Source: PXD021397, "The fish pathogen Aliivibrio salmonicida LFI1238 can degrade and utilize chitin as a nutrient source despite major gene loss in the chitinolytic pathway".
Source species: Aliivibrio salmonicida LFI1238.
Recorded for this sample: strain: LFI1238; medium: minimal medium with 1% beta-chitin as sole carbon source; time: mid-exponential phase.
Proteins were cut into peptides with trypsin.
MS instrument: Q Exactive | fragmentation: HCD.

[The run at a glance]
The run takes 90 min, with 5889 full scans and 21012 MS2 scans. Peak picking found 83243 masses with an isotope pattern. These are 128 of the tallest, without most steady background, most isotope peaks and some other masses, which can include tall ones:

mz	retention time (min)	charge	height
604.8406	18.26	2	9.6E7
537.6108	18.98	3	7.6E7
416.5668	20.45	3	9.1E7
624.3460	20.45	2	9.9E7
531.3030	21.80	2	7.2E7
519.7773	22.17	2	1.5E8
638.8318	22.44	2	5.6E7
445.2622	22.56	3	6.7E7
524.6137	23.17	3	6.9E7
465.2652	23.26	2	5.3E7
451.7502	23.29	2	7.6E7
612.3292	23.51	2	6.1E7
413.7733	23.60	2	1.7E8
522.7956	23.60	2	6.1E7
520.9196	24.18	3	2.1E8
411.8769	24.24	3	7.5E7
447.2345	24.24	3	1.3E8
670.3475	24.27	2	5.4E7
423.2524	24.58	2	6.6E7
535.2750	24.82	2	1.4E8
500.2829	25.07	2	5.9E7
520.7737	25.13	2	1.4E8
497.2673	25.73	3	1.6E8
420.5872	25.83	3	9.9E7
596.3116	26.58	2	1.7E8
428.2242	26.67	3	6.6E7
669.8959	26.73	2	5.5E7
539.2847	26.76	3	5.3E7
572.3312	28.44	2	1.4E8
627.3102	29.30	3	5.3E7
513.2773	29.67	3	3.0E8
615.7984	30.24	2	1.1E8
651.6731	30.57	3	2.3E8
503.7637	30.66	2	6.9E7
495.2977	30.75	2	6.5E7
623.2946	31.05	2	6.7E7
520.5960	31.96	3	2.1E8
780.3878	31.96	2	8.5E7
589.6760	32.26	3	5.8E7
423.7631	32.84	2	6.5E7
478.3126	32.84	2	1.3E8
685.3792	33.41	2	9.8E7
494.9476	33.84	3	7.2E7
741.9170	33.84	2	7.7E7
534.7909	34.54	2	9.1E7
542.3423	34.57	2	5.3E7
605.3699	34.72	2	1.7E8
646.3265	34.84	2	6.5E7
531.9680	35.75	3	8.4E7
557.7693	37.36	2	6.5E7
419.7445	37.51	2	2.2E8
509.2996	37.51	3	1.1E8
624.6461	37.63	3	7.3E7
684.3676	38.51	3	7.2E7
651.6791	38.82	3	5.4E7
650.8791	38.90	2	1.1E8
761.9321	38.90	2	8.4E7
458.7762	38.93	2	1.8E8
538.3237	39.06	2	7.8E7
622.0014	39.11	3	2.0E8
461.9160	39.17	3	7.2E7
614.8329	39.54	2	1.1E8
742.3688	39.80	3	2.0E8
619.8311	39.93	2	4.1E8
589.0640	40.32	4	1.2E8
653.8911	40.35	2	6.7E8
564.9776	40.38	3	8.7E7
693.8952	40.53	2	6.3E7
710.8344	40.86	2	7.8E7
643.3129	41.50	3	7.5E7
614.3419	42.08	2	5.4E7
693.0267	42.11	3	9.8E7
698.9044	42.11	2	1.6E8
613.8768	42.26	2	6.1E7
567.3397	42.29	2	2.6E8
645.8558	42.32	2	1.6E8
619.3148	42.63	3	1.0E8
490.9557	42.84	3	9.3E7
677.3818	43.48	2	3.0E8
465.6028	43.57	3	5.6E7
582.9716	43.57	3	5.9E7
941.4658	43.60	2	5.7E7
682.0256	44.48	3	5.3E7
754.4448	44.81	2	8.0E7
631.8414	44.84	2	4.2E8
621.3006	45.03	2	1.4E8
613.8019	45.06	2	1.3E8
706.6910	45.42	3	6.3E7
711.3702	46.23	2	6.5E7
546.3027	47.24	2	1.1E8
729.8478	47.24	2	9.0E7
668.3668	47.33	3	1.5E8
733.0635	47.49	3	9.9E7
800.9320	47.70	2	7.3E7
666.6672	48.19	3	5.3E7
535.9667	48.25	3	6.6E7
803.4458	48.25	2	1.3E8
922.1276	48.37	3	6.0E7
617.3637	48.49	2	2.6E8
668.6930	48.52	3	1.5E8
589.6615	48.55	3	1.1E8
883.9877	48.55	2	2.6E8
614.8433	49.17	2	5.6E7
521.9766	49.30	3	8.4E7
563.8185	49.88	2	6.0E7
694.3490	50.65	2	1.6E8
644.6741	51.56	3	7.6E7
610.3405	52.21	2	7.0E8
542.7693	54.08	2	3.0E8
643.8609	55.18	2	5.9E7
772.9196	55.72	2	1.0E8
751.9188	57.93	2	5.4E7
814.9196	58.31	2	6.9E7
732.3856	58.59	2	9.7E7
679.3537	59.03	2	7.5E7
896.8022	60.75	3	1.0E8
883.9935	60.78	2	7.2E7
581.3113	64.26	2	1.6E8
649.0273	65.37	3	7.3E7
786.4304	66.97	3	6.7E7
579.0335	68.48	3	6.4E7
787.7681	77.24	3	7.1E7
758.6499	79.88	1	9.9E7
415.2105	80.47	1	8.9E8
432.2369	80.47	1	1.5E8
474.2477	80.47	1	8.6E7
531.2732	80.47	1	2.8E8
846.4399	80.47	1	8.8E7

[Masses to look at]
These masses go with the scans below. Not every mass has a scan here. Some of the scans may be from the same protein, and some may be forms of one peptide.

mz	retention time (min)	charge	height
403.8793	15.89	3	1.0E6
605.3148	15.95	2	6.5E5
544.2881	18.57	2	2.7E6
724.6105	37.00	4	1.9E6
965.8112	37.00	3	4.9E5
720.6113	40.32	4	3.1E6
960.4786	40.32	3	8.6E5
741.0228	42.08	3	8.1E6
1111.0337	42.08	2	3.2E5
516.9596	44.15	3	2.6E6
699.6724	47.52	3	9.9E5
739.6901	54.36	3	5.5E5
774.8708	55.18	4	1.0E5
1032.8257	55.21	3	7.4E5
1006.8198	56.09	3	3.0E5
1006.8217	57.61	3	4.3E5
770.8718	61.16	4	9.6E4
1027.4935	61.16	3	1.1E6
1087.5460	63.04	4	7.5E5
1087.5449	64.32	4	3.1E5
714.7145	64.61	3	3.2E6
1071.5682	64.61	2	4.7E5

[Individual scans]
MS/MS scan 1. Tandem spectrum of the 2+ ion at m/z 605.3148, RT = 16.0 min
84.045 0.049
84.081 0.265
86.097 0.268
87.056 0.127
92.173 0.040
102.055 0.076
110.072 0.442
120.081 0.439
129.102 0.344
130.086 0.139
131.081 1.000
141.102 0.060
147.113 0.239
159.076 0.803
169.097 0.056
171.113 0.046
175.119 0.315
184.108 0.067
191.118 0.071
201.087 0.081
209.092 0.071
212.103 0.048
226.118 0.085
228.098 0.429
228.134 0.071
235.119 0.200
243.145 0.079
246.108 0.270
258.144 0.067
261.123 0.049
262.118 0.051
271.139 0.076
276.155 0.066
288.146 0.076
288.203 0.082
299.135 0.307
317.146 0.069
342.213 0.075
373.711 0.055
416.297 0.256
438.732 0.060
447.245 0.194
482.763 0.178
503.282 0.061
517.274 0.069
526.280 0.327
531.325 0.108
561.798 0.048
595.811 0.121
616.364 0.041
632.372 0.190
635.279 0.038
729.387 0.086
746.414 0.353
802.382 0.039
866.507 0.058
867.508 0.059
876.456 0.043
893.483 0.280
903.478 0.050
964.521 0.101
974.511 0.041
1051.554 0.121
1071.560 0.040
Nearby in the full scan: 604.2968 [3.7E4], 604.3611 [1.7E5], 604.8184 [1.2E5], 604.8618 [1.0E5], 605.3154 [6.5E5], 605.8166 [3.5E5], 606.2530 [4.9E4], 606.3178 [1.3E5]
Marked peaks: y1 +R (175.119); y2 +L (288.203); y3 +K (416.297); y4 +D (531.325); y5 +T (632.372); y6 +N (746.414); y6(2+) (373.711); y7 +F (893.483); y7(2+) (447.245); y8 +A (964.521); y8(2+) (482.763); y9 +S (1051.554); y9(2+) (526.280); y10(2+) +A (561.798); b2 +SA (159.076); b3 +S (246.108); b4 +A (317.146); y6-NH3 (729.387); y7-NH3 (876.456); y7-NH3(2+) (438.732); y9-H2O(2+) (517.274); b3-H2O (228.098); b4-H2O (299.135); a2 (131.081); internal-FN (262.118); immonium K-NH3 (84.081); immonium L/I (86.097); immonium N (87.056); immonium F (120.081)
Sequences that fit:
* SASAFNTDKLR: 0.99
From: Glutamate--tRNA ligase (gltX, B6EJQ3)
Likely also present: HPATDAINLEK, 2+, precursor 604.82. Ions: y1 (147.113); b2 (235.119); y2 (276.155); y4 (503.282); y5 (616.364); y8 (903.478); y9 (974.511); y10 (1071.560)

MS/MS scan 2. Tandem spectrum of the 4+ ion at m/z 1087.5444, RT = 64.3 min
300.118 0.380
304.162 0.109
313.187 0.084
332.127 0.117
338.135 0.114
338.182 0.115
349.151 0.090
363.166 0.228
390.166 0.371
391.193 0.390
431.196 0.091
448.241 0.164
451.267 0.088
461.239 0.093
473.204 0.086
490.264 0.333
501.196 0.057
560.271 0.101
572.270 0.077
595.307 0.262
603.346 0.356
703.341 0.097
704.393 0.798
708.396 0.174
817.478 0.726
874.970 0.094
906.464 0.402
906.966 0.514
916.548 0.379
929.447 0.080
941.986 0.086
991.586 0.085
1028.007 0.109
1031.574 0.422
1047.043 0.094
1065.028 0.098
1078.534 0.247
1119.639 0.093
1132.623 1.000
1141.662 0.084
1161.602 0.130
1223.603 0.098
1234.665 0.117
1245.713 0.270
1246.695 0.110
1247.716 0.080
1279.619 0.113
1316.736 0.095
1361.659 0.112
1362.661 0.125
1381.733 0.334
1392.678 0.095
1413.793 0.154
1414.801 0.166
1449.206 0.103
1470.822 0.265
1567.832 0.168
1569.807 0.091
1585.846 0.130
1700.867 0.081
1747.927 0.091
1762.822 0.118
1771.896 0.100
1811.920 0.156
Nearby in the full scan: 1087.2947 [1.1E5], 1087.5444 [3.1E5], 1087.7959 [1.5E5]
Marked peaks: y2 +ER (304.162); y3 +S (391.193); y4 +V (490.264); y5 +L (603.346); y6 +T (704.393); y7 +I (817.478); y8 +V (916.548); y9 +D (1031.574); y10 +T (1132.623); y11 +I (1245.713); y12 +A (1316.736); y13 +P (1413.793); y14 +G (1470.822); y15 +N(deam) (1585.846); y16 +D (1700.867); y15-H2O (1567.832); y18-H2O(2+) (941.986); b3-H2O (300.118); internal-ANY (349.151); internal-PEY (390.166); internal-PEYVA (560.271); y13 M+1 (1414.801)
Sequences that fit:
* TSEPEYVANYLQWHLDQKEISLDN(deam)GPAITDVITLVSER selected as M+2: 0.85
* none of these: 0.15
From: Glutamate--tRNA ligase (gltX, B6EJQ3)

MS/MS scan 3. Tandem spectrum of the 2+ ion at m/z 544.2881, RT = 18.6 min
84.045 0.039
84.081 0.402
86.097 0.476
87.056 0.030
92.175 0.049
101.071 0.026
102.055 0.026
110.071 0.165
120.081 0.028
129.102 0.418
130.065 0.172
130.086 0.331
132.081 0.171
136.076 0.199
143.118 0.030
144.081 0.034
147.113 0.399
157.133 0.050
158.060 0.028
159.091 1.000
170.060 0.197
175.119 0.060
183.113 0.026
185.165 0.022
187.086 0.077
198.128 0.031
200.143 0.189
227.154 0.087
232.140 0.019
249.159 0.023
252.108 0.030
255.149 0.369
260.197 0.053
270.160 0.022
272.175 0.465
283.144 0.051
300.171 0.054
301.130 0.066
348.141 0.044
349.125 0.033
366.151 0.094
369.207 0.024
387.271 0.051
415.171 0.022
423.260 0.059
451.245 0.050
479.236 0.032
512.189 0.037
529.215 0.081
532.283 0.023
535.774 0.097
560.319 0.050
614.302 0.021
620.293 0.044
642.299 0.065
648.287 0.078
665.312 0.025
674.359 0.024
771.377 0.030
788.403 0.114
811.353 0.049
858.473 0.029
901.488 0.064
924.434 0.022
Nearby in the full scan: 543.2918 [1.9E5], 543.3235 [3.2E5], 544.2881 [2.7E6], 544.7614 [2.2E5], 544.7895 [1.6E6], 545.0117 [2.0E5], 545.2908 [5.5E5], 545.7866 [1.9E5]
Marked peaks: y1 +K (147.113); y2 +I (260.197); y3 +Y (423.260); y4 +H (560.319); y5 +N (674.359); y6 +N (788.403); y7 +L (901.488); y7(2+) (451.245); b2 +WL (300.171); b5 +NNH (665.312); y1-H2O (129.102); y1-NH3 (130.086); y6-NH3 (771.377); b5-NH3 (648.287); b6-NH3 (811.353); b7-NH3 (924.434); a2 (272.175); precursor-NH3(2+) (535.774); internal-NH (252.108); internal-HY (301.130); internal-NNH (366.151); internal-NHY (415.171); internal-LNNH (479.236); internal-NNHY (529.215); immonium K-NH3 (84.081); immonium L/I (86.097); immonium N (87.056); immonium H (110.071); immonium Y (136.076); immonium W (159.091)
Sequences that fit:
* WLNNHYIK: 0.99
From: Glutamate--tRNA ligase (gltX, B6EJQ3)

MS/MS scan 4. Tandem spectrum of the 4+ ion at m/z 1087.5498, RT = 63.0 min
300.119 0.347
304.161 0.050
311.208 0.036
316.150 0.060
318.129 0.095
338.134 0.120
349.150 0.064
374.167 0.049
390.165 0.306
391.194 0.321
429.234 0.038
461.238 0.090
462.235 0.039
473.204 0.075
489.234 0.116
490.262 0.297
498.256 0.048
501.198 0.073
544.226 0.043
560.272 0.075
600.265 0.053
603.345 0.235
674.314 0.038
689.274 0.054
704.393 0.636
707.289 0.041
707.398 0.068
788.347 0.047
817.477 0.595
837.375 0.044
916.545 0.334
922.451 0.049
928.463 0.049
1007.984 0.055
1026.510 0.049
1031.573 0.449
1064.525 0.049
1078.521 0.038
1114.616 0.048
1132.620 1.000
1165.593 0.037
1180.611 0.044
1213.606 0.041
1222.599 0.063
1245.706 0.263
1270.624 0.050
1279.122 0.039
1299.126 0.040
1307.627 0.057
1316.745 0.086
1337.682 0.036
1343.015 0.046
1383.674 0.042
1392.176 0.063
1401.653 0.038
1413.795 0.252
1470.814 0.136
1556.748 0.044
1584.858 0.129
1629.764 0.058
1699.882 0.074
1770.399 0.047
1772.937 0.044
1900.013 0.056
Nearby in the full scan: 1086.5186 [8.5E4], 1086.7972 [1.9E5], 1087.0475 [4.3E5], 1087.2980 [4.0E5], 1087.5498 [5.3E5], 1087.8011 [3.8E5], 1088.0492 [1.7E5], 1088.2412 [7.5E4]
Marked peaks: y2 +ER (304.161); y3 +S (391.194); y4 +V (490.262); y5 +L (603.345); y6 +T (704.393); y7 +I (817.477); y8 +V (916.545); y9 +D (1031.573); y10 +T (1132.620); y11 +I (1245.706); y12 +A (1316.745); y13 +P (1413.795); y13(2+) (707.398); y14 +G (1470.814); y15 +N (1584.858); y16 +D (1699.882); y18 +SL (1900.013); y35(3+) (1343.015); b3 +TSE (318.129); b5 +PE (544.226); b6 +Y (707.289); y3-NH3 (374.167); y10-H2O (1114.616); b3-H2O (300.119); b6-H2O (689.274); b7-H2O (788.347); internal-SLD (316.150); internal-ANY (349.150); internal-PEY (390.165); internal-ISLD (429.234); internal-ANYL (462.235); internal-PEYV (489.234); internal-PAITD (498.256); internal-PEYVA (560.272); internal-PEYVAN (674.314)
Sequences that fit:
* TSEPEYVANYLQWHLDQKEISLDNGPAITDVITLVSER selected as M+3: 0.75
* TSEPEYVAN(deam)YLQWHLDQKEISLDNGPAITDVITLVSER selected as M+2: 0.15
A deamidated peptide is hard to tell from a heavier isotope of the unmodified one.
From: Glutamate--tRNA ligase (gltX, B6EJQ3)

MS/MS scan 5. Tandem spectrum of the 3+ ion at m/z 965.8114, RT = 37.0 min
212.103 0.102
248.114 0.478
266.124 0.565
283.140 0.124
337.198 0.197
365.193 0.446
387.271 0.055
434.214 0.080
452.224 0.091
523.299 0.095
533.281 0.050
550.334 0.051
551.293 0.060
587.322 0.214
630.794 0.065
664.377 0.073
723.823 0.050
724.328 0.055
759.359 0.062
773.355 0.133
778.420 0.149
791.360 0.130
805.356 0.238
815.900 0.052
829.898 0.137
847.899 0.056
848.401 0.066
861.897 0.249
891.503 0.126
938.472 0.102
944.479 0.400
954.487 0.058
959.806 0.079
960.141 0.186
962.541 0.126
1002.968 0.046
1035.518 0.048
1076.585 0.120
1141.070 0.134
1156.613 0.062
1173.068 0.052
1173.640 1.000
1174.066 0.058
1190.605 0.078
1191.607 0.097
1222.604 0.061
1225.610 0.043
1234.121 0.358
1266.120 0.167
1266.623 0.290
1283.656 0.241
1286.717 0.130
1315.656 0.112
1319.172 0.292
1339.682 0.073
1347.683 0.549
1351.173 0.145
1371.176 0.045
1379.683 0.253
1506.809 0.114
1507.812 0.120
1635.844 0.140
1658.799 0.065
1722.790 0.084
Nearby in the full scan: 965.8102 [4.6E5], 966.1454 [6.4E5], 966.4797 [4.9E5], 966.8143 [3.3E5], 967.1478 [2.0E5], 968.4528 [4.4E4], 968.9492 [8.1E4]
Marked peaks: y3 +LVR (387.271); y4 +Y (550.334); y5 +N (664.377); y6 +N (778.420); y7 +L (891.503); y8 +A (962.541); y9 +N (1076.585); y10 +P (1173.640); y10(2+) (587.322); y11 +L (1286.717); y13 +GY (1506.809); y14 +E (1635.844); y17(2+) +YRD (1035.518); y19(2+) +M(ox)Q (1173.068); y20(2+) +V (1222.604); y21(2+) +S (1266.120); y22(2+) +V (1315.656); y23(2+) +A (1351.173); y24(2+) +G (1379.683); b3 +HGA (266.124); b4 +V (365.193); b5 +S (452.224); b6 +V (551.293); b11(2+) (630.794); b13(2+) +EG (723.823); b14(2+) +Y (805.356); b15 +L (1722.790); b15(2+) (861.897); b18(2+) +PNA (1002.968); y10-NH3 (1156.613); y19-CH4SO(2+) (1141.070); y20-CH4SO(2+) (1190.605); y21-CH4SO(2+) (1234.121); y22-CH4SO(2+) (1283.656); y23-CH4SO(2+) (1319.172); y24-CH4SO(2+) (1347.683); y24-NH3(2+) (1371.176); b3-H2O (248.114); b5-H2O (434.214); b6-H2O (533.281); b15-CH4SO (1658.799); a4 (337.198); a6 (523.299); precursor-CH4SO(3+) (944.479); precursor-H2O(3+) (959.806); precursor-NH3(3+) (960.141); internal-PN (212.103); internal-PNA (283.140); b13(2+) M+1 (724.328); y21(2+) M+1 (1266.623); y13 M+1 (1507.812)
Sequences that fit:
* HGAVSVM(ox)QYRDEGYLPNALNNYLVR: 0.99
From: Glutamate--tRNA ligase (gltX, B6EJQ3)

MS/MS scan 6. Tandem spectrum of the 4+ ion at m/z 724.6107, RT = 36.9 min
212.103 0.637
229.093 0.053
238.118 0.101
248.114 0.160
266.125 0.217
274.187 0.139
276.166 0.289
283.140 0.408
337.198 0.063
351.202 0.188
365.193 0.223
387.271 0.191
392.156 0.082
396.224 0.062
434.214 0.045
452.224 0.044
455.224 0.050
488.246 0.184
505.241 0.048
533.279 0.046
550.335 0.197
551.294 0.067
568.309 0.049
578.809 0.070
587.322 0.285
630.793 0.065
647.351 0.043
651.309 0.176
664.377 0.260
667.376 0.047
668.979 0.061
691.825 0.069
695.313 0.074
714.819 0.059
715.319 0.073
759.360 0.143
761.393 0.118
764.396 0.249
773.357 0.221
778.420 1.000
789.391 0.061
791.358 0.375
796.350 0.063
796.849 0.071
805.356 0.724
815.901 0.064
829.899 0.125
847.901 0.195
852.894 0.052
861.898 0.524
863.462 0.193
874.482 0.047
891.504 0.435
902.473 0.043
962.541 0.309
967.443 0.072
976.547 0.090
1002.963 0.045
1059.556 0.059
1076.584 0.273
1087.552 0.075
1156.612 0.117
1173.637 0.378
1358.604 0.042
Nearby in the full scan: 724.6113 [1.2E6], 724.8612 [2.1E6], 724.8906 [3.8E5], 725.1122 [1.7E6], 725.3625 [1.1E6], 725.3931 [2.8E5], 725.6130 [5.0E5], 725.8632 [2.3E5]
Same neutral mass as scan 5, in a different charge state and at about the same time. The peaks in common include scan 5's y4, y5, y6, y7, y8, y9, y10 and y10(2+).
Marked peaks: y2 +VR (274.187); y3 +L (387.271); y4 +Y (550.335); y5 +N (664.377); y6 +N (778.420); y7 +L (891.504); y8 +A (962.541); y9 +N (1076.584); y10 +P (1173.637); y10(2+) (587.322); b3 +HGA (266.125); b4 +V (365.193); b5 +S (452.224); b6 +V (551.294); b11(2+) (630.793); b12(2+) +E (695.313); b14(2+) +GY (805.356); b15(2+) +L (861.898); b17(2+) +PN (967.443); b18(2+) +A (1002.963); b18(3+) (668.979); y5-NH3 (647.351); y6-NH3 (761.393); y7-NH3 (874.482); y9-NH3 (1059.556); y10-NH3 (1156.612); y10-NH3(2+) (578.809); b3-H2O (248.114); b5-H2O (434.214); b6-H2O (533.279); b13-H2O(2+) (714.819); b14-H2O(2+) (796.350); b14-NH3(2+) (796.849); b15-H2O(2+) (852.894); a4 (337.198); internal-PN (212.103); internal-NN (229.093); internal-PNA (283.140); internal-NNY (392.156); internal-LPNA (396.224); internal-LNNY (505.241); b13-H2O(2+) M+1 (715.319)
Sequences that fit:
* HGAVSVM(ox)QYRDEGYLPNALNNYLVR: 0.99
From: Glutamate--tRNA ligase (gltX, B6EJQ3)
Likely also present: GLSGGTLVLYPDTR, 2+, precursor 724.89. Ions: y2 (276.166); y4 (488.246); y5 (651.309); y6 (764.396); y7 (863.462); y8 (976.547)

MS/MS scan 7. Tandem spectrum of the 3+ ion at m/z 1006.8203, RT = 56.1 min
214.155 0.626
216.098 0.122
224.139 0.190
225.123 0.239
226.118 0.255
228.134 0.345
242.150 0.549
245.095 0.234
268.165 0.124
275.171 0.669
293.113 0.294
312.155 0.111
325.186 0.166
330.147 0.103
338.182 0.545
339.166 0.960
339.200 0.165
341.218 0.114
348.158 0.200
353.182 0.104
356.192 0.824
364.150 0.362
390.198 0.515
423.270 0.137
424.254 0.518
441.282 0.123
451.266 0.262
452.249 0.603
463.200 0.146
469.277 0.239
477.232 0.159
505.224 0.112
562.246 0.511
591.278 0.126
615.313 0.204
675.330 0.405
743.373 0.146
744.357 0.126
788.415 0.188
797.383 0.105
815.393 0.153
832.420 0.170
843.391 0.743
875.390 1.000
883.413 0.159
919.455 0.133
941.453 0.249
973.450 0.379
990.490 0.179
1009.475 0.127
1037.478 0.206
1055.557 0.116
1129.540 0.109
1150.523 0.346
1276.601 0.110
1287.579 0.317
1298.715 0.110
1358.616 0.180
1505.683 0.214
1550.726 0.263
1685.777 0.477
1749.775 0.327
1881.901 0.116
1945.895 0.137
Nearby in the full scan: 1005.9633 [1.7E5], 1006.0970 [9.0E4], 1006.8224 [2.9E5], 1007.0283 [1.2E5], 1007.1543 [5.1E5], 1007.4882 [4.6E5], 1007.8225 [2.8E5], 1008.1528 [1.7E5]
Marked peaks: y3 +GAK (275.171); y4 +D (390.198); y5 +D (505.224); y6 +G (562.246); y7 +L (675.330); y8 +I (788.415); y9 +M (919.455); y10 +A (990.490); y11 +C(cam) (1150.523); y12 +H (1287.579); y13 +A (1358.616); y14 +F (1505.683); y16 +PM(ox) (1749.775); y16(2+) (875.390); y18 +PV (1945.895); y18(2+) (973.450); y20(2+) +GA (1037.478); y22(2+) +AL (1129.540); b2 +QI (242.150); b3 +N (356.192); b4 +I (469.277); b7 +YEA (832.420); y16-CH4SO (1685.777); y16-CH4SO(2+) (843.391); y18-CH4SO (1881.901); y18-CH4SO(2+) (941.453); b2-H2O (224.139); b2-NH3 (225.123); b3-H2O (338.182); b3-NH3 (339.166); b4-H2O (451.266); b4-NH3 (452.249); b5-NH3 (615.313); b6-H2O (743.373); b6-NH3 (744.357); b7-NH3 (815.393); b10-H2O (1055.557); a2 (214.155); a4 (441.282); internal-GAP (226.118); internal-IN (228.134); internal-PM(ox) (245.095); internal-APV (268.165); internal-YE (293.113); internal-GAPV (325.186); internal-LGAP (339.200); internal-INI (341.218); internal-YEA (364.150); internal-PM(ox)FA (463.200); internal-IYEA (477.232)
Sequences that fit:
* QINIYEALGAPVPM(ox)FAHC(cam)AMILGDDGAK: 0.99
From: Glutamate--tRNA ligase (gltX, B6EJQ3)

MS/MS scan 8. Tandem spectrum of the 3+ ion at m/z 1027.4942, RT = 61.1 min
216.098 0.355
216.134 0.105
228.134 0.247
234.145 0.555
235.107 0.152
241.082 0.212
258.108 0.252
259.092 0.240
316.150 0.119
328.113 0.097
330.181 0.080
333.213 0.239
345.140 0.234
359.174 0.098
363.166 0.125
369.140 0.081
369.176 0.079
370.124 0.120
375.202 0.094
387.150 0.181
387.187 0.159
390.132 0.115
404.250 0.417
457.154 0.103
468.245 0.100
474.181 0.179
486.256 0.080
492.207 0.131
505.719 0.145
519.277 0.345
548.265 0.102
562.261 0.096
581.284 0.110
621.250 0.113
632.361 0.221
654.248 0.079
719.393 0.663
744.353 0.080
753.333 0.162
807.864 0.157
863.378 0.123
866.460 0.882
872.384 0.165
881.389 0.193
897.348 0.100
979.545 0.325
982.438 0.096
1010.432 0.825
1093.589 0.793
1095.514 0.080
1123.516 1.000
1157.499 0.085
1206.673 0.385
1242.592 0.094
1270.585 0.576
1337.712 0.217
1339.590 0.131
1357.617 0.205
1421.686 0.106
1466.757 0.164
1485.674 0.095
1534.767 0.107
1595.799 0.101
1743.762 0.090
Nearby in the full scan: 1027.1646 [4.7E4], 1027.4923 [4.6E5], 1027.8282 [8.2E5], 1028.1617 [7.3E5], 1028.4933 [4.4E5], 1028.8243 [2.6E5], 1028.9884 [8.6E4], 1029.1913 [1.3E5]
Marked peaks: y2 +SK (234.145); y3 +V (333.213); y4 +A (404.250); y5 +D (519.277); y6 +L (632.361); y7 +S (719.393); y8 +F (866.460); y9 +L (979.545); y10 +N (1093.589); y11 +I (1206.673); y12 +M (1337.712); y13 +E (1466.757); y14 +E (1595.799); b5 (581.284); b7 +GD (753.333); b8 +Q (881.389); b9 +E (1010.432); b9(2+) (505.719); b10 +I (1123.516); b10(2+) (562.261); b11 +F (1270.585); b12 +S (1357.617); b13 +Q (1485.674); b14(2+) +E (807.864); b15 +E (1743.762); b15(2+) (872.384); y2-H2O (216.134); b8-H2O (863.378); a9 (982.438); a10 (1095.514); a11 (1242.592); internal-SQ (216.098); internal-IN (228.134); internal-FS (235.107); internal-EE-H2O (241.082); internal-QE (258.108); internal-EE (259.092); internal-SLD (316.150); internal-SQE (345.140); internal-MIN (359.174); internal-FSQ (363.166); internal-QEE-H2O (369.140); internal-NLF (375.202); internal-QEE (387.150); internal-SLDA (387.187); internal-EEM (390.132); internal-SQEE (474.181); internal-FSQE (492.207)
Sequences that fit:
* LGWSHGDQEIFSQEEMINLFSLDAVSK: 0.99
From: Glutamate--tRNA ligase (gltX, B6EJQ3)

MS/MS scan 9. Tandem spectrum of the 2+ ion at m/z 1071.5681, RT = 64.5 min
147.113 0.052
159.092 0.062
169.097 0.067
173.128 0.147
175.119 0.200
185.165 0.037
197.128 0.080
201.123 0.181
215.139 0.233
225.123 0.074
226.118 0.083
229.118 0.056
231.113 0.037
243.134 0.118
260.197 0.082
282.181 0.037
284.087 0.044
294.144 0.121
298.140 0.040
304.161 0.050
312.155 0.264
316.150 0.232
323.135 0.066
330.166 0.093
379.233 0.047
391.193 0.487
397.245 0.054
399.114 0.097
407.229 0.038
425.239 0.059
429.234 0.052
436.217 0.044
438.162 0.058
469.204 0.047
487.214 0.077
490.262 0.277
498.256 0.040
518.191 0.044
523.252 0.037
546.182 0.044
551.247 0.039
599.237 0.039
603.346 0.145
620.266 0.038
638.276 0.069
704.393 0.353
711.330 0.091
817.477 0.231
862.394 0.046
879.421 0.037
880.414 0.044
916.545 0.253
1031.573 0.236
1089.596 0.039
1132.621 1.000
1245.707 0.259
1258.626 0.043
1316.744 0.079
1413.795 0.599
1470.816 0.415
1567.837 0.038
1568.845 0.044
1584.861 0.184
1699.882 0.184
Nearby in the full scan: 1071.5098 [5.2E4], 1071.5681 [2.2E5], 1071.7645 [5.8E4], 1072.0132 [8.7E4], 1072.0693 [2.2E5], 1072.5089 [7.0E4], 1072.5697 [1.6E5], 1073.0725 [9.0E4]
Marked peaks: y1 +R (175.119); y2 +E (304.161); y3 +S (391.193); y4 +V (490.262); y5 +L (603.346); y6 +T (704.393); y7 +I (817.477); y8 +V (916.545); y9 +D (1031.573); y10 +T (1132.621); y11 +I (1245.707); y12 +A (1316.744); y13 +P (1413.795); y14 +G (1470.816); y15 +N (1584.861); y16 +D (1699.882); b2 +EI (243.134); b3 +S (330.166); y15-NH3 (1567.837); b2-H2O (225.123); b3-H2O (312.155); b4-H2O (425.239); b7-H2O (711.330); b9-H2O (879.421); a2 (215.139); internal-PA (169.097); internal-IS-CO (173.128); internal-IS (201.123); internal-GPA (226.118); internal-LD (229.118); internal-PAI (282.181); internal-SLD-H2O (298.140); internal-SLD (316.150); internal-ISLD (429.234); internal-PAITD (498.256); y15-NH3 M+1 (1568.845)
Sequences that fit:
* EISLDNGPAITDVITLVSER: 0.99
From: Glutamate--tRNA ligase (gltX, B6EJQ3)

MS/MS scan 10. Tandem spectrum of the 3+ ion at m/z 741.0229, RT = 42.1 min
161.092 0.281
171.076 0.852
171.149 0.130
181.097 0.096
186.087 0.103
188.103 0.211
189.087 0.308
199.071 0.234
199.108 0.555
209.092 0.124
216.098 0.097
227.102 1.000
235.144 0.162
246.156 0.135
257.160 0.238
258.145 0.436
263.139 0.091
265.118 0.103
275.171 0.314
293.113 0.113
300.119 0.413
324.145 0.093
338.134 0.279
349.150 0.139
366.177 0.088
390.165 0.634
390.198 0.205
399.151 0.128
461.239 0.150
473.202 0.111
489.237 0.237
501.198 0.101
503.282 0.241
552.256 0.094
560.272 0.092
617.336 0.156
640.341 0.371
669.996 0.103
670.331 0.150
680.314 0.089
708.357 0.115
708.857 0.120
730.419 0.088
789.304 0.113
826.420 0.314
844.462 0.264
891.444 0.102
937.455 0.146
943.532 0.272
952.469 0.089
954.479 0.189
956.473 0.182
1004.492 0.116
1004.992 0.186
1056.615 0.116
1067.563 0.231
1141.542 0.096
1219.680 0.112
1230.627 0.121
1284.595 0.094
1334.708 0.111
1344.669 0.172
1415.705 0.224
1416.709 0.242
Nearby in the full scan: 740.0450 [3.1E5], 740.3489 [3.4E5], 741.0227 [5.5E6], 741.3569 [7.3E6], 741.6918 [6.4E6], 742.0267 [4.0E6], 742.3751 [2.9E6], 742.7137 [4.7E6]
Marked peaks: y2 +QK (275.171); y3 +D (390.198); y4 +L (503.282); y5 +H (640.341); y6 +W (826.420); y7 +Q (954.479); y8 +L (1067.563); y9 +Y (1230.627); y10 +N (1344.669); y11 +A (1415.705); y11(2+) (708.357); y15(2+) (952.469); b2 +TS (189.087); y2-H2O (257.160); y2-NH3 (258.145); y7-NH3 (937.455); b2-H2O (171.076); b3-H2O (300.119); a2 (161.092); internal-ANY (349.150); internal-HLD (366.177); internal-PEY (390.165); internal-PEYV (489.237); internal-WHLD (552.256); internal-PEYVA (560.272); y11(2+) M+1 (708.857); y11 M+1 (1416.709)
Sequences that fit:
* TSEPEYVANYLQWHLDQK: 0.99
From: Glutamate--tRNA ligase (gltX, B6EJQ3)

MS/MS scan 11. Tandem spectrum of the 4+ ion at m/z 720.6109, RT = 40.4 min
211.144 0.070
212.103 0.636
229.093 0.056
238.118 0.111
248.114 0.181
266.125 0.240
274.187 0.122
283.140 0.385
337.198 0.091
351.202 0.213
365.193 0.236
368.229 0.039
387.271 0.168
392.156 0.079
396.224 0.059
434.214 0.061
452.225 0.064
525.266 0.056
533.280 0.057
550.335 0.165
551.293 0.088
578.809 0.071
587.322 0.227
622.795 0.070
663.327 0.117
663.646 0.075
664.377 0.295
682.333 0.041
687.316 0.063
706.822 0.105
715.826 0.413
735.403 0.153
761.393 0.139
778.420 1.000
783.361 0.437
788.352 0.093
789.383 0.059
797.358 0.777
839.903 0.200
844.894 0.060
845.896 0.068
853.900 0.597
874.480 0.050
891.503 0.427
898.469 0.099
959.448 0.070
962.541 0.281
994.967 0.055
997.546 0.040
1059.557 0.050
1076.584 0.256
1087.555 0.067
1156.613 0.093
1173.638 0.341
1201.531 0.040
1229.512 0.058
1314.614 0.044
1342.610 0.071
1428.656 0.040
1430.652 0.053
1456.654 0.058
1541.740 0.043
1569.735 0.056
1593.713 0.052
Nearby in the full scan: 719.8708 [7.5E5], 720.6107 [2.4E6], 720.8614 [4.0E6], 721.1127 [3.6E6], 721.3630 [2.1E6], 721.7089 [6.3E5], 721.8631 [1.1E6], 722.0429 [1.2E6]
Compared with scan 5, the neutral mass is about 16.00 Da lighter. The peaks in common include scan 5's y4, y5, y6, y7, y8, y9, y10 and y10(2+). Shifted by that mass, divided by the ion's charge: that scan's b11(2+) to 622.795, b13(2+) to 715.826, b14(2+) to 797.358, b15(2+) to 853.900, b18(2+) to 994.967.
Marked peaks: y2 +VR (274.187); y3 +L (387.271); y4 +Y (550.335); y5 +N (664.377); y6 +N (778.420); y7 +L (891.503); y8 +A (962.541); y9 +N (1076.584); y10 +P (1173.638); y10(2+) (587.322); b3 +HGA (266.125); b4 +V (365.193); b5 +S (452.225); b6 +V (551.293); b7 +M (682.333); b11(2+) (622.795); b12(2+) +E (687.316); b13 +G (1430.652); b13(2+) (715.826); b14 +Y (1593.713); b14(2+) (797.358); b15(2+) +L (853.900); b17(2+) +PN (959.448); b18(2+) +A (994.967); b18(3+) (663.646); y6-NH3 (761.393); y7-NH3 (874.480); y9-NH3 (1059.557); y10-NH3 (1156.613); y10-NH3(2+) (578.809); b3-H2O (248.114); b5-H2O (434.214); b6-H2O (533.280); b13-H2O(2+) (706.822); b14-H2O(2+) (788.352); b15-H2O(2+) (844.894); a4 (337.198); internal-LP (211.144); internal-PN (212.103); internal-NN (229.093); internal-PNA (283.140); internal-NNY (392.156); internal-LPNA (396.224)
Sequences that fit:
* HGAVSVMQYRDEGYLPNALNNYLVR: 0.99
From: Glutamate--tRNA ligase (gltX, B6EJQ3)

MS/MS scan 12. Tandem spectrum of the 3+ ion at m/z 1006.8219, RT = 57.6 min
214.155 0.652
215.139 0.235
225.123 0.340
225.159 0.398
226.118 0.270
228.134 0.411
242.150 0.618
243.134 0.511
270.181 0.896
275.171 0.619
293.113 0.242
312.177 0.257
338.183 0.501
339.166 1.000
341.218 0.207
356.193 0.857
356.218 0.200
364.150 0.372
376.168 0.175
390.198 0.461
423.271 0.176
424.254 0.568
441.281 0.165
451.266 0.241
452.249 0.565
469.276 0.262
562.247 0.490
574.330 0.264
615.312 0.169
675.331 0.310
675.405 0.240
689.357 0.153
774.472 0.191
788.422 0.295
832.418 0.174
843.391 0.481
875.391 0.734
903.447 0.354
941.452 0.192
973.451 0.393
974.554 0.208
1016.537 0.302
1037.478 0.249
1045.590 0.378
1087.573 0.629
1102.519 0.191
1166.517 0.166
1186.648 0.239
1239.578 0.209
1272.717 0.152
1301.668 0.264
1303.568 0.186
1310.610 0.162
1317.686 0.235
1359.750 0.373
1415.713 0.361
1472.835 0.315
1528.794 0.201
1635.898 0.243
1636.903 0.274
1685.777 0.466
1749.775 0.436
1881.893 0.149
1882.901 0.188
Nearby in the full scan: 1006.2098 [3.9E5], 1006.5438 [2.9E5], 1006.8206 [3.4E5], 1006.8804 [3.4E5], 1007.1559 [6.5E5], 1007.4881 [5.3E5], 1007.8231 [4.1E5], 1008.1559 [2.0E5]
Same precursor as scan 7. A modification may sit on another residue here, which would move the fragments between the two sites. The peaks in common include scan 7's y4, y6, y7, y8, y16, y16(2+), y18(2+) and y20(2+).
Marked peaks: y3 +GAK (275.171); y4 +D (390.198); y6 +GD (562.247); y7 +L (675.331); y8 +I (788.422); y11 +C(cam)AM(ox) (1166.517); y12 +H (1303.568); y16 (1749.775); y16(2+) (875.391); y18(2+) +PV (973.451); y20(2+) +GA (1037.478); b2 +QI (242.150); b3 +N (356.193); b4 +I (469.276); b7 +YEA (832.418); y11-CH4SO (1102.519); y12-CH4SO (1239.578); y13-CH4SO (1310.610); y16-CH4SO (1685.777); y16-CH4SO(2+) (843.391); y18-CH4SO (1881.893); y18-CH4SO(2+) (941.452); b2-NH3 (225.123); b3-H2O (338.183); b3-NH3 (339.166); b4-H2O (451.266); b4-NH3 (452.249); b5-NH3 (615.312); a2 (214.155); a4 (441.281); internal-GAP (226.118); internal-IN (228.134); internal-YE (293.113); internal-INI (341.218); internal-YEA (364.150); internal-PMF (376.168); y18-CH4SO M+1 (1882.901)
Sequences that fit:
* QINIYEALGAPVPMFAHC(cam)AM(ox)ILGDDGAK: 0.99
From: Glutamate--tRNA ligase (gltX, B6EJQ3)

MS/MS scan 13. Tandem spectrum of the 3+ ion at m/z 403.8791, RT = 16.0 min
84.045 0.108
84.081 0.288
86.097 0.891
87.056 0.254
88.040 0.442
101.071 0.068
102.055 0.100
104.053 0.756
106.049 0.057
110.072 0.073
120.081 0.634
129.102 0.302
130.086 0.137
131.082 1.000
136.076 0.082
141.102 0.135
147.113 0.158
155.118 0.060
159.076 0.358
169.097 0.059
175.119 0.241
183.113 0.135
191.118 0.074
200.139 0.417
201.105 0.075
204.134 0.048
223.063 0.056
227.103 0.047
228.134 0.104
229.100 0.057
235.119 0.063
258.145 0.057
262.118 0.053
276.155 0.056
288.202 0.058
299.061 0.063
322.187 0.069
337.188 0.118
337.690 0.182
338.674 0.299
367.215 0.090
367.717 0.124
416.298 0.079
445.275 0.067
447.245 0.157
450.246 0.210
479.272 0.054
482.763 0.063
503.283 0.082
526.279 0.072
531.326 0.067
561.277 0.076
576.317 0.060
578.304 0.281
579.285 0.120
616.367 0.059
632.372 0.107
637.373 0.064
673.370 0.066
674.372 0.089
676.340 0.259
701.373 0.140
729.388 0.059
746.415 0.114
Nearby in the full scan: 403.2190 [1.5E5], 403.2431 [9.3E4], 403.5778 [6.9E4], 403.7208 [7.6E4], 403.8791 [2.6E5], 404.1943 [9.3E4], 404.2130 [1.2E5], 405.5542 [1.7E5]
Same neutral mass as scan 1, at another charge and at about the same time. The peaks in common include that scan's y2, y3, y4, y5, y6, y7(2+), y8(2+) and y9(2+).
Marked peaks: y1 +R (175.119); y2 +L (288.202); y3 +K (416.298); y4 +D (531.326); y5 +T (632.372); y6 +N (746.415); y7(2+) +F (447.245); y8(2+) +A (482.763); y9(2+) +S (526.279); b2 +SA (159.076); y3-NH3(2+) (200.139); y6-NH3 (729.388); a2 (131.082); internal-FN (262.118); immonium K-NH3 (84.081); immonium L/I (86.097); immonium N (87.056); immonium D (88.040); immonium F (120.081)
Sequences that fit:
* SASAFNTDKLR: 0.99
From: Glutamate--tRNA ligase (gltX, B6EJQ3)

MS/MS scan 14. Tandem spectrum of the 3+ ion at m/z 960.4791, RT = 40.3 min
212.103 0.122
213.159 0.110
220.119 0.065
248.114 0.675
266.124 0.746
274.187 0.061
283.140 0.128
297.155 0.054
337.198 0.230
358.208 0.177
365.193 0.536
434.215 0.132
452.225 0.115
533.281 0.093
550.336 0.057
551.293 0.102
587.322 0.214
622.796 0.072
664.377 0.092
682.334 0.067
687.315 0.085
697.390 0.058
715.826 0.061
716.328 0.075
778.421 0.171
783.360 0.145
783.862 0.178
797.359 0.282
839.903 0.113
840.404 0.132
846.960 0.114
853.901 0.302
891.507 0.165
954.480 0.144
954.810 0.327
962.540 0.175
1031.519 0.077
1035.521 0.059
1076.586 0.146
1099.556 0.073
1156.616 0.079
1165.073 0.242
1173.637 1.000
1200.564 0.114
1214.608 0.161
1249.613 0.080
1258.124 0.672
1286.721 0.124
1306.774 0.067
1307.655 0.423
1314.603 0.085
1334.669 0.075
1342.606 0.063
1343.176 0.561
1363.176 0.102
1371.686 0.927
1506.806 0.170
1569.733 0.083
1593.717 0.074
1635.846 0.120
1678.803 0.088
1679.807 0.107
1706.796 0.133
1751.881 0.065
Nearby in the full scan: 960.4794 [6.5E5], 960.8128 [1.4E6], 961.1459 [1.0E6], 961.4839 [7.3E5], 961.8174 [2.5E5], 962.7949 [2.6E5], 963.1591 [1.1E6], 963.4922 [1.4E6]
Same neutral mass as scan 11, in a different charge state and at about the same time. Shared peaks include scan 11's y4, y5, y6, y7, y8, y9, y10 and y10(2+).
Marked peaks: y2 +VR (274.187); y4 +YL (550.336); y5 +N (664.377); y6 +N (778.421); y7 +L (891.507); y8 +A (962.540); y9 +N (1076.586); y10 +P (1173.637); y10(2+) (587.322); y11 +L (1286.721); y13 +GY (1506.806); y14 +E (1635.846); y17(2+) +YRD (1035.521); y18(2+) +Q (1099.556); y19(2+) +M (1165.073); y20(2+) +V (1214.608); y21(2+) +S (1258.124); y22(2+) +V (1307.655); y23(2+) +A (1343.176); y24(2+) +G (1371.686); b3 +HGA (266.124); b4 +V (365.193); b5 +S (452.225); b6 +V (551.293); b7 +M (682.334); b11(2+) (622.796); b12(2+) +E (687.315); b13(2+) +G (715.826); b14 +Y (1593.717); b14(2+) (797.359); b15 +L (1706.796); b15(2+) (853.901); y10-NH3 (1156.616); y21-NH3(2+) (1249.613); y23-NH3(2+) (1334.669); y24-NH3(2+) (1363.176); b3-H2O (248.114); b5-H2O (434.215); b6-H2O (533.281); a4 (337.198); a15 (1678.803); precursor-H2O(3+) (954.480); precursor-NH3(3+) (954.810); internal-PN (212.103); internal-LV (213.159); internal-PNA (283.140); b13(2+) M+1 (716.328); a15 M+1 (1679.807)
Sequences that fit:
* HGAVSVMQYRDEGYLPNALNNYLVR: 0.99
From: Glutamate--tRNA ligase (gltX, B6EJQ3)

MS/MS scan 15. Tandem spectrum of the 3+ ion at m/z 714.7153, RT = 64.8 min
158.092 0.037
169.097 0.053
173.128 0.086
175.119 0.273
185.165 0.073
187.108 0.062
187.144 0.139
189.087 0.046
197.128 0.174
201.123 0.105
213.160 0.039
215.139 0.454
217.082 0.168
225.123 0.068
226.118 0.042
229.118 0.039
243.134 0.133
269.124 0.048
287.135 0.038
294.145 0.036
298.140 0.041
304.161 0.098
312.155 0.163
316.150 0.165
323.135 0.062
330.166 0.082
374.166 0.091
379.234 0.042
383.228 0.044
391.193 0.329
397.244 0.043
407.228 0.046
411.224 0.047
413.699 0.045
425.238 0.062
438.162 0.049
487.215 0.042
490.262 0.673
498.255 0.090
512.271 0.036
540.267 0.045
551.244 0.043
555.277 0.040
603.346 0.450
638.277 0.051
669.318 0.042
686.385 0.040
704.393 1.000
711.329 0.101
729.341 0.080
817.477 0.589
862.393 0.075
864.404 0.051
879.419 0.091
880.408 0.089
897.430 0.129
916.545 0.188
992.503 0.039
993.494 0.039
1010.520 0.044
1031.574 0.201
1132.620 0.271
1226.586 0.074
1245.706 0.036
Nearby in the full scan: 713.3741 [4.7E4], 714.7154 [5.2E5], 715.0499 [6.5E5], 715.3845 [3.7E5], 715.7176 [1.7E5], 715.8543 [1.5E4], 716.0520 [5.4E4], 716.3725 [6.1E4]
Same neutral mass as scan 9, in a different charge state and at about the same time. Recurring here: scan 9's y4, y5, y6, y7, y8, y9, y10 and y11.
Marked peaks: y1 +R (175.119); y2 +E (304.161); y3 +S (391.193); y4 +V (490.262); y5 +L (603.346); y6 +T (704.393); y7 +I (817.477); y8 +V (916.545); y9 +D (1031.574); y10 +T (1132.620); y11 +I (1245.706); b2 +EI (243.134); b3 +S (330.166); b7 (729.341); b9 +PA (897.430); b10 +I (1010.520); b12 +TD (1226.586); y1-NH3 (158.092); y2-NH3 (287.135); y3-NH3 (374.166); y6-H2O (686.385); b2-H2O (225.123); b3-H2O (312.155); b4-H2O (425.238); b5-H2O (540.267); b7-H2O (711.329); b9-H2O (879.419); b9-NH3 (880.408); b10-H2O (992.503); b10-NH3 (993.494); a2 (215.139); internal-PA (169.097); internal-IS-CO (173.128); internal-VI-CO (185.165); internal-VS (187.108); internal-TD-CO (189.087); internal-IS (201.123); internal-VI (213.160); internal-TD (217.082); internal-GPA (226.118); internal-LD (229.118); internal-NGP (269.124); internal-SLD-H2O (298.140); internal-SLD (316.150); internal-PAIT (383.228); internal-PAITD (498.255)
Sequences that fit:
* EISLDNGPAITDVITLVSER: 0.99
From: Glutamate--tRNA ligase (gltX, B6EJQ3)

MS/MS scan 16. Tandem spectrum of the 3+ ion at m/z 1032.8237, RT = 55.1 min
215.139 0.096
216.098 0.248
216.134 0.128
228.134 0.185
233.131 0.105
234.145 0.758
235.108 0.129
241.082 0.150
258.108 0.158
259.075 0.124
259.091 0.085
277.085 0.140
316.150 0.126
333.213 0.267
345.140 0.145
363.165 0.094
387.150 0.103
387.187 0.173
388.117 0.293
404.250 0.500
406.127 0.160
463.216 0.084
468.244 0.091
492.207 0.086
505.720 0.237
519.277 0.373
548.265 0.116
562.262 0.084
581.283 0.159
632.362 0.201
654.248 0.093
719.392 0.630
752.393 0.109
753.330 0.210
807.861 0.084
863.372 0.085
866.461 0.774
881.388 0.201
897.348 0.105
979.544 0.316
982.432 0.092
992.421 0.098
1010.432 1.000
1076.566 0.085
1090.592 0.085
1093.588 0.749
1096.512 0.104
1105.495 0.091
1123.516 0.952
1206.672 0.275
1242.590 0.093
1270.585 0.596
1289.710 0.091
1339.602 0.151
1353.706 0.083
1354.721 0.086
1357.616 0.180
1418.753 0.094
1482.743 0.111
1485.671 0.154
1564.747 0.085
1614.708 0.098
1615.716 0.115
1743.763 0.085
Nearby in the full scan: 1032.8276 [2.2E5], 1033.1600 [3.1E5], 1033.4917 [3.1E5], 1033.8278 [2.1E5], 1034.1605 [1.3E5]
Against scan 8, this peptide measures about 15.99 Da heavier. The peaks in common include that scan's y4, y5, y6, y7, y8, y9, y10 and y11. Shifted by that mass: scan 8's y12 to 1353.706, y13 to 1482.743.
Marked peaks: y2 +SK (234.145); y3 +V (333.213); y4 +A (404.250); y5 +D (519.277); y6 +L (632.362); y7 +S (719.392); y8 +F (866.461); y9 +L (979.544); y10 +N (1093.588); y11 +I (1206.672); y12 +M(ox) (1353.706); y13 +E (1482.743); b5 (581.283); b7 +GD (753.330); b8 +Q (881.388); b9 +E (1010.432); b9(2+) (505.720); b10 +I (1123.516); b10(2+) (562.262); b11 +F (1270.585); b12 +S (1357.616); b13 +Q (1485.671); b14 +E (1614.708); b14(2+) (807.861); b15 +E (1743.763); y2-H2O (216.134); y10-NH3 (1076.566); y12-CH4SO (1289.710); y13-CH4SO (1418.753); b8-H2O (863.372); b9-H2O (992.421); b12-H2O (1339.602); a9 (982.432); a11 (1242.590); internal-SQ (216.098); internal-IN (228.134); internal-FS (235.108); internal-EE-H2O (241.082); internal-QE (258.108); internal-EM(ox)-H2O (259.075); internal-EE (259.091); internal-EM(ox) (277.085); internal-SLD (316.150); internal-SQE (345.140); internal-FSQ (363.165); internal-QEE (387.150); internal-SLDA (387.187); internal-EEM(ox)-H2O (388.117); internal-EEM(ox) (406.127); internal-FSLD (463.216); internal-FSQE (492.207); y12 M+1 (1354.721); b14 M+1 (1615.716)
Sequences that fit:
* LGWSHGDQEIFSQEEM(ox)INLFSLDAVSK: 0.99
From: Glutamate--tRNA ligase (gltX, B6EJQ3)

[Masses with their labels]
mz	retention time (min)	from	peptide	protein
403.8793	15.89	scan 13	SASAFNTDKLR	gltX
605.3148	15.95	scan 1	SASAFNTDKLR	gltX
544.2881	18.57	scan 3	WLNNHYIK	gltX
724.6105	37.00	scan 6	HGAVSVM(ox)QYRDEGYLPNALNNYLVR	gltX
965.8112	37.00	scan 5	HGAVSVM(ox)QYRDEGYLPNALNNYLVR	gltX
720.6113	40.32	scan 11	HGAVSVMQYRDEGYLPNALNNYLVR	gltX
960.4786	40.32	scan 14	HGAVSVMQYRDEGYLPNALNNYLVR	gltX
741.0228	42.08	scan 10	TSEPEYVANYLQWHLDQK	gltX
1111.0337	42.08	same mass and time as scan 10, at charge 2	TSEPEYVANYLQWHLDQK	gltX
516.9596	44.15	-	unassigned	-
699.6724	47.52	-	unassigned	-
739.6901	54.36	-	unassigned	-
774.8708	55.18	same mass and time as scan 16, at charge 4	LGWSHGDQEIFSQEEM(ox)INLFSLDAVSK	gltX
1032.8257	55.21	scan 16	LGWSHGDQEIFSQEEM(ox)INLFSLDAVSK	gltX
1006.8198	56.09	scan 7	QINIYEALGAPVPM(ox)FAHC(cam)AMILGDDGAK	gltX
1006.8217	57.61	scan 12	QINIYEALGAPVPMFAHC(cam)AM(ox)ILGDDGAK	gltX
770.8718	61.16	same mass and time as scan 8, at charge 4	LGWSHGDQEIFSQEEMINLFSLDAVSK	gltX
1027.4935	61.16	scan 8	LGWSHGDQEIFSQEEMINLFSLDAVSK	gltX
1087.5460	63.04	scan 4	TSEPEYVANYLQWHLDQKEISLDNGPAITDVITLVSER selected as M+3 (uncertain)	gltX
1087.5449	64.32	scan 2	TSEPEYVANYLQWHLDQKEISLDN(deam)GPAITDVITLVSER selected as M+2	gltX
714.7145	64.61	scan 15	EISLDNGPAITDVITLVSER	gltX
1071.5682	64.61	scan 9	EISLDNGPAITDVITLVSER	gltX

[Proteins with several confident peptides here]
- Scans 1, 2, 3, 4, 5, 6, 7, 8, 9, 10, 11, 12, 13, 14, 15 and 16: 8 peptides of Glutamate--tRNA ligase (gltX, B6EJQ3). These scans cover residues 213-240 and 245-353 of its 474 residues.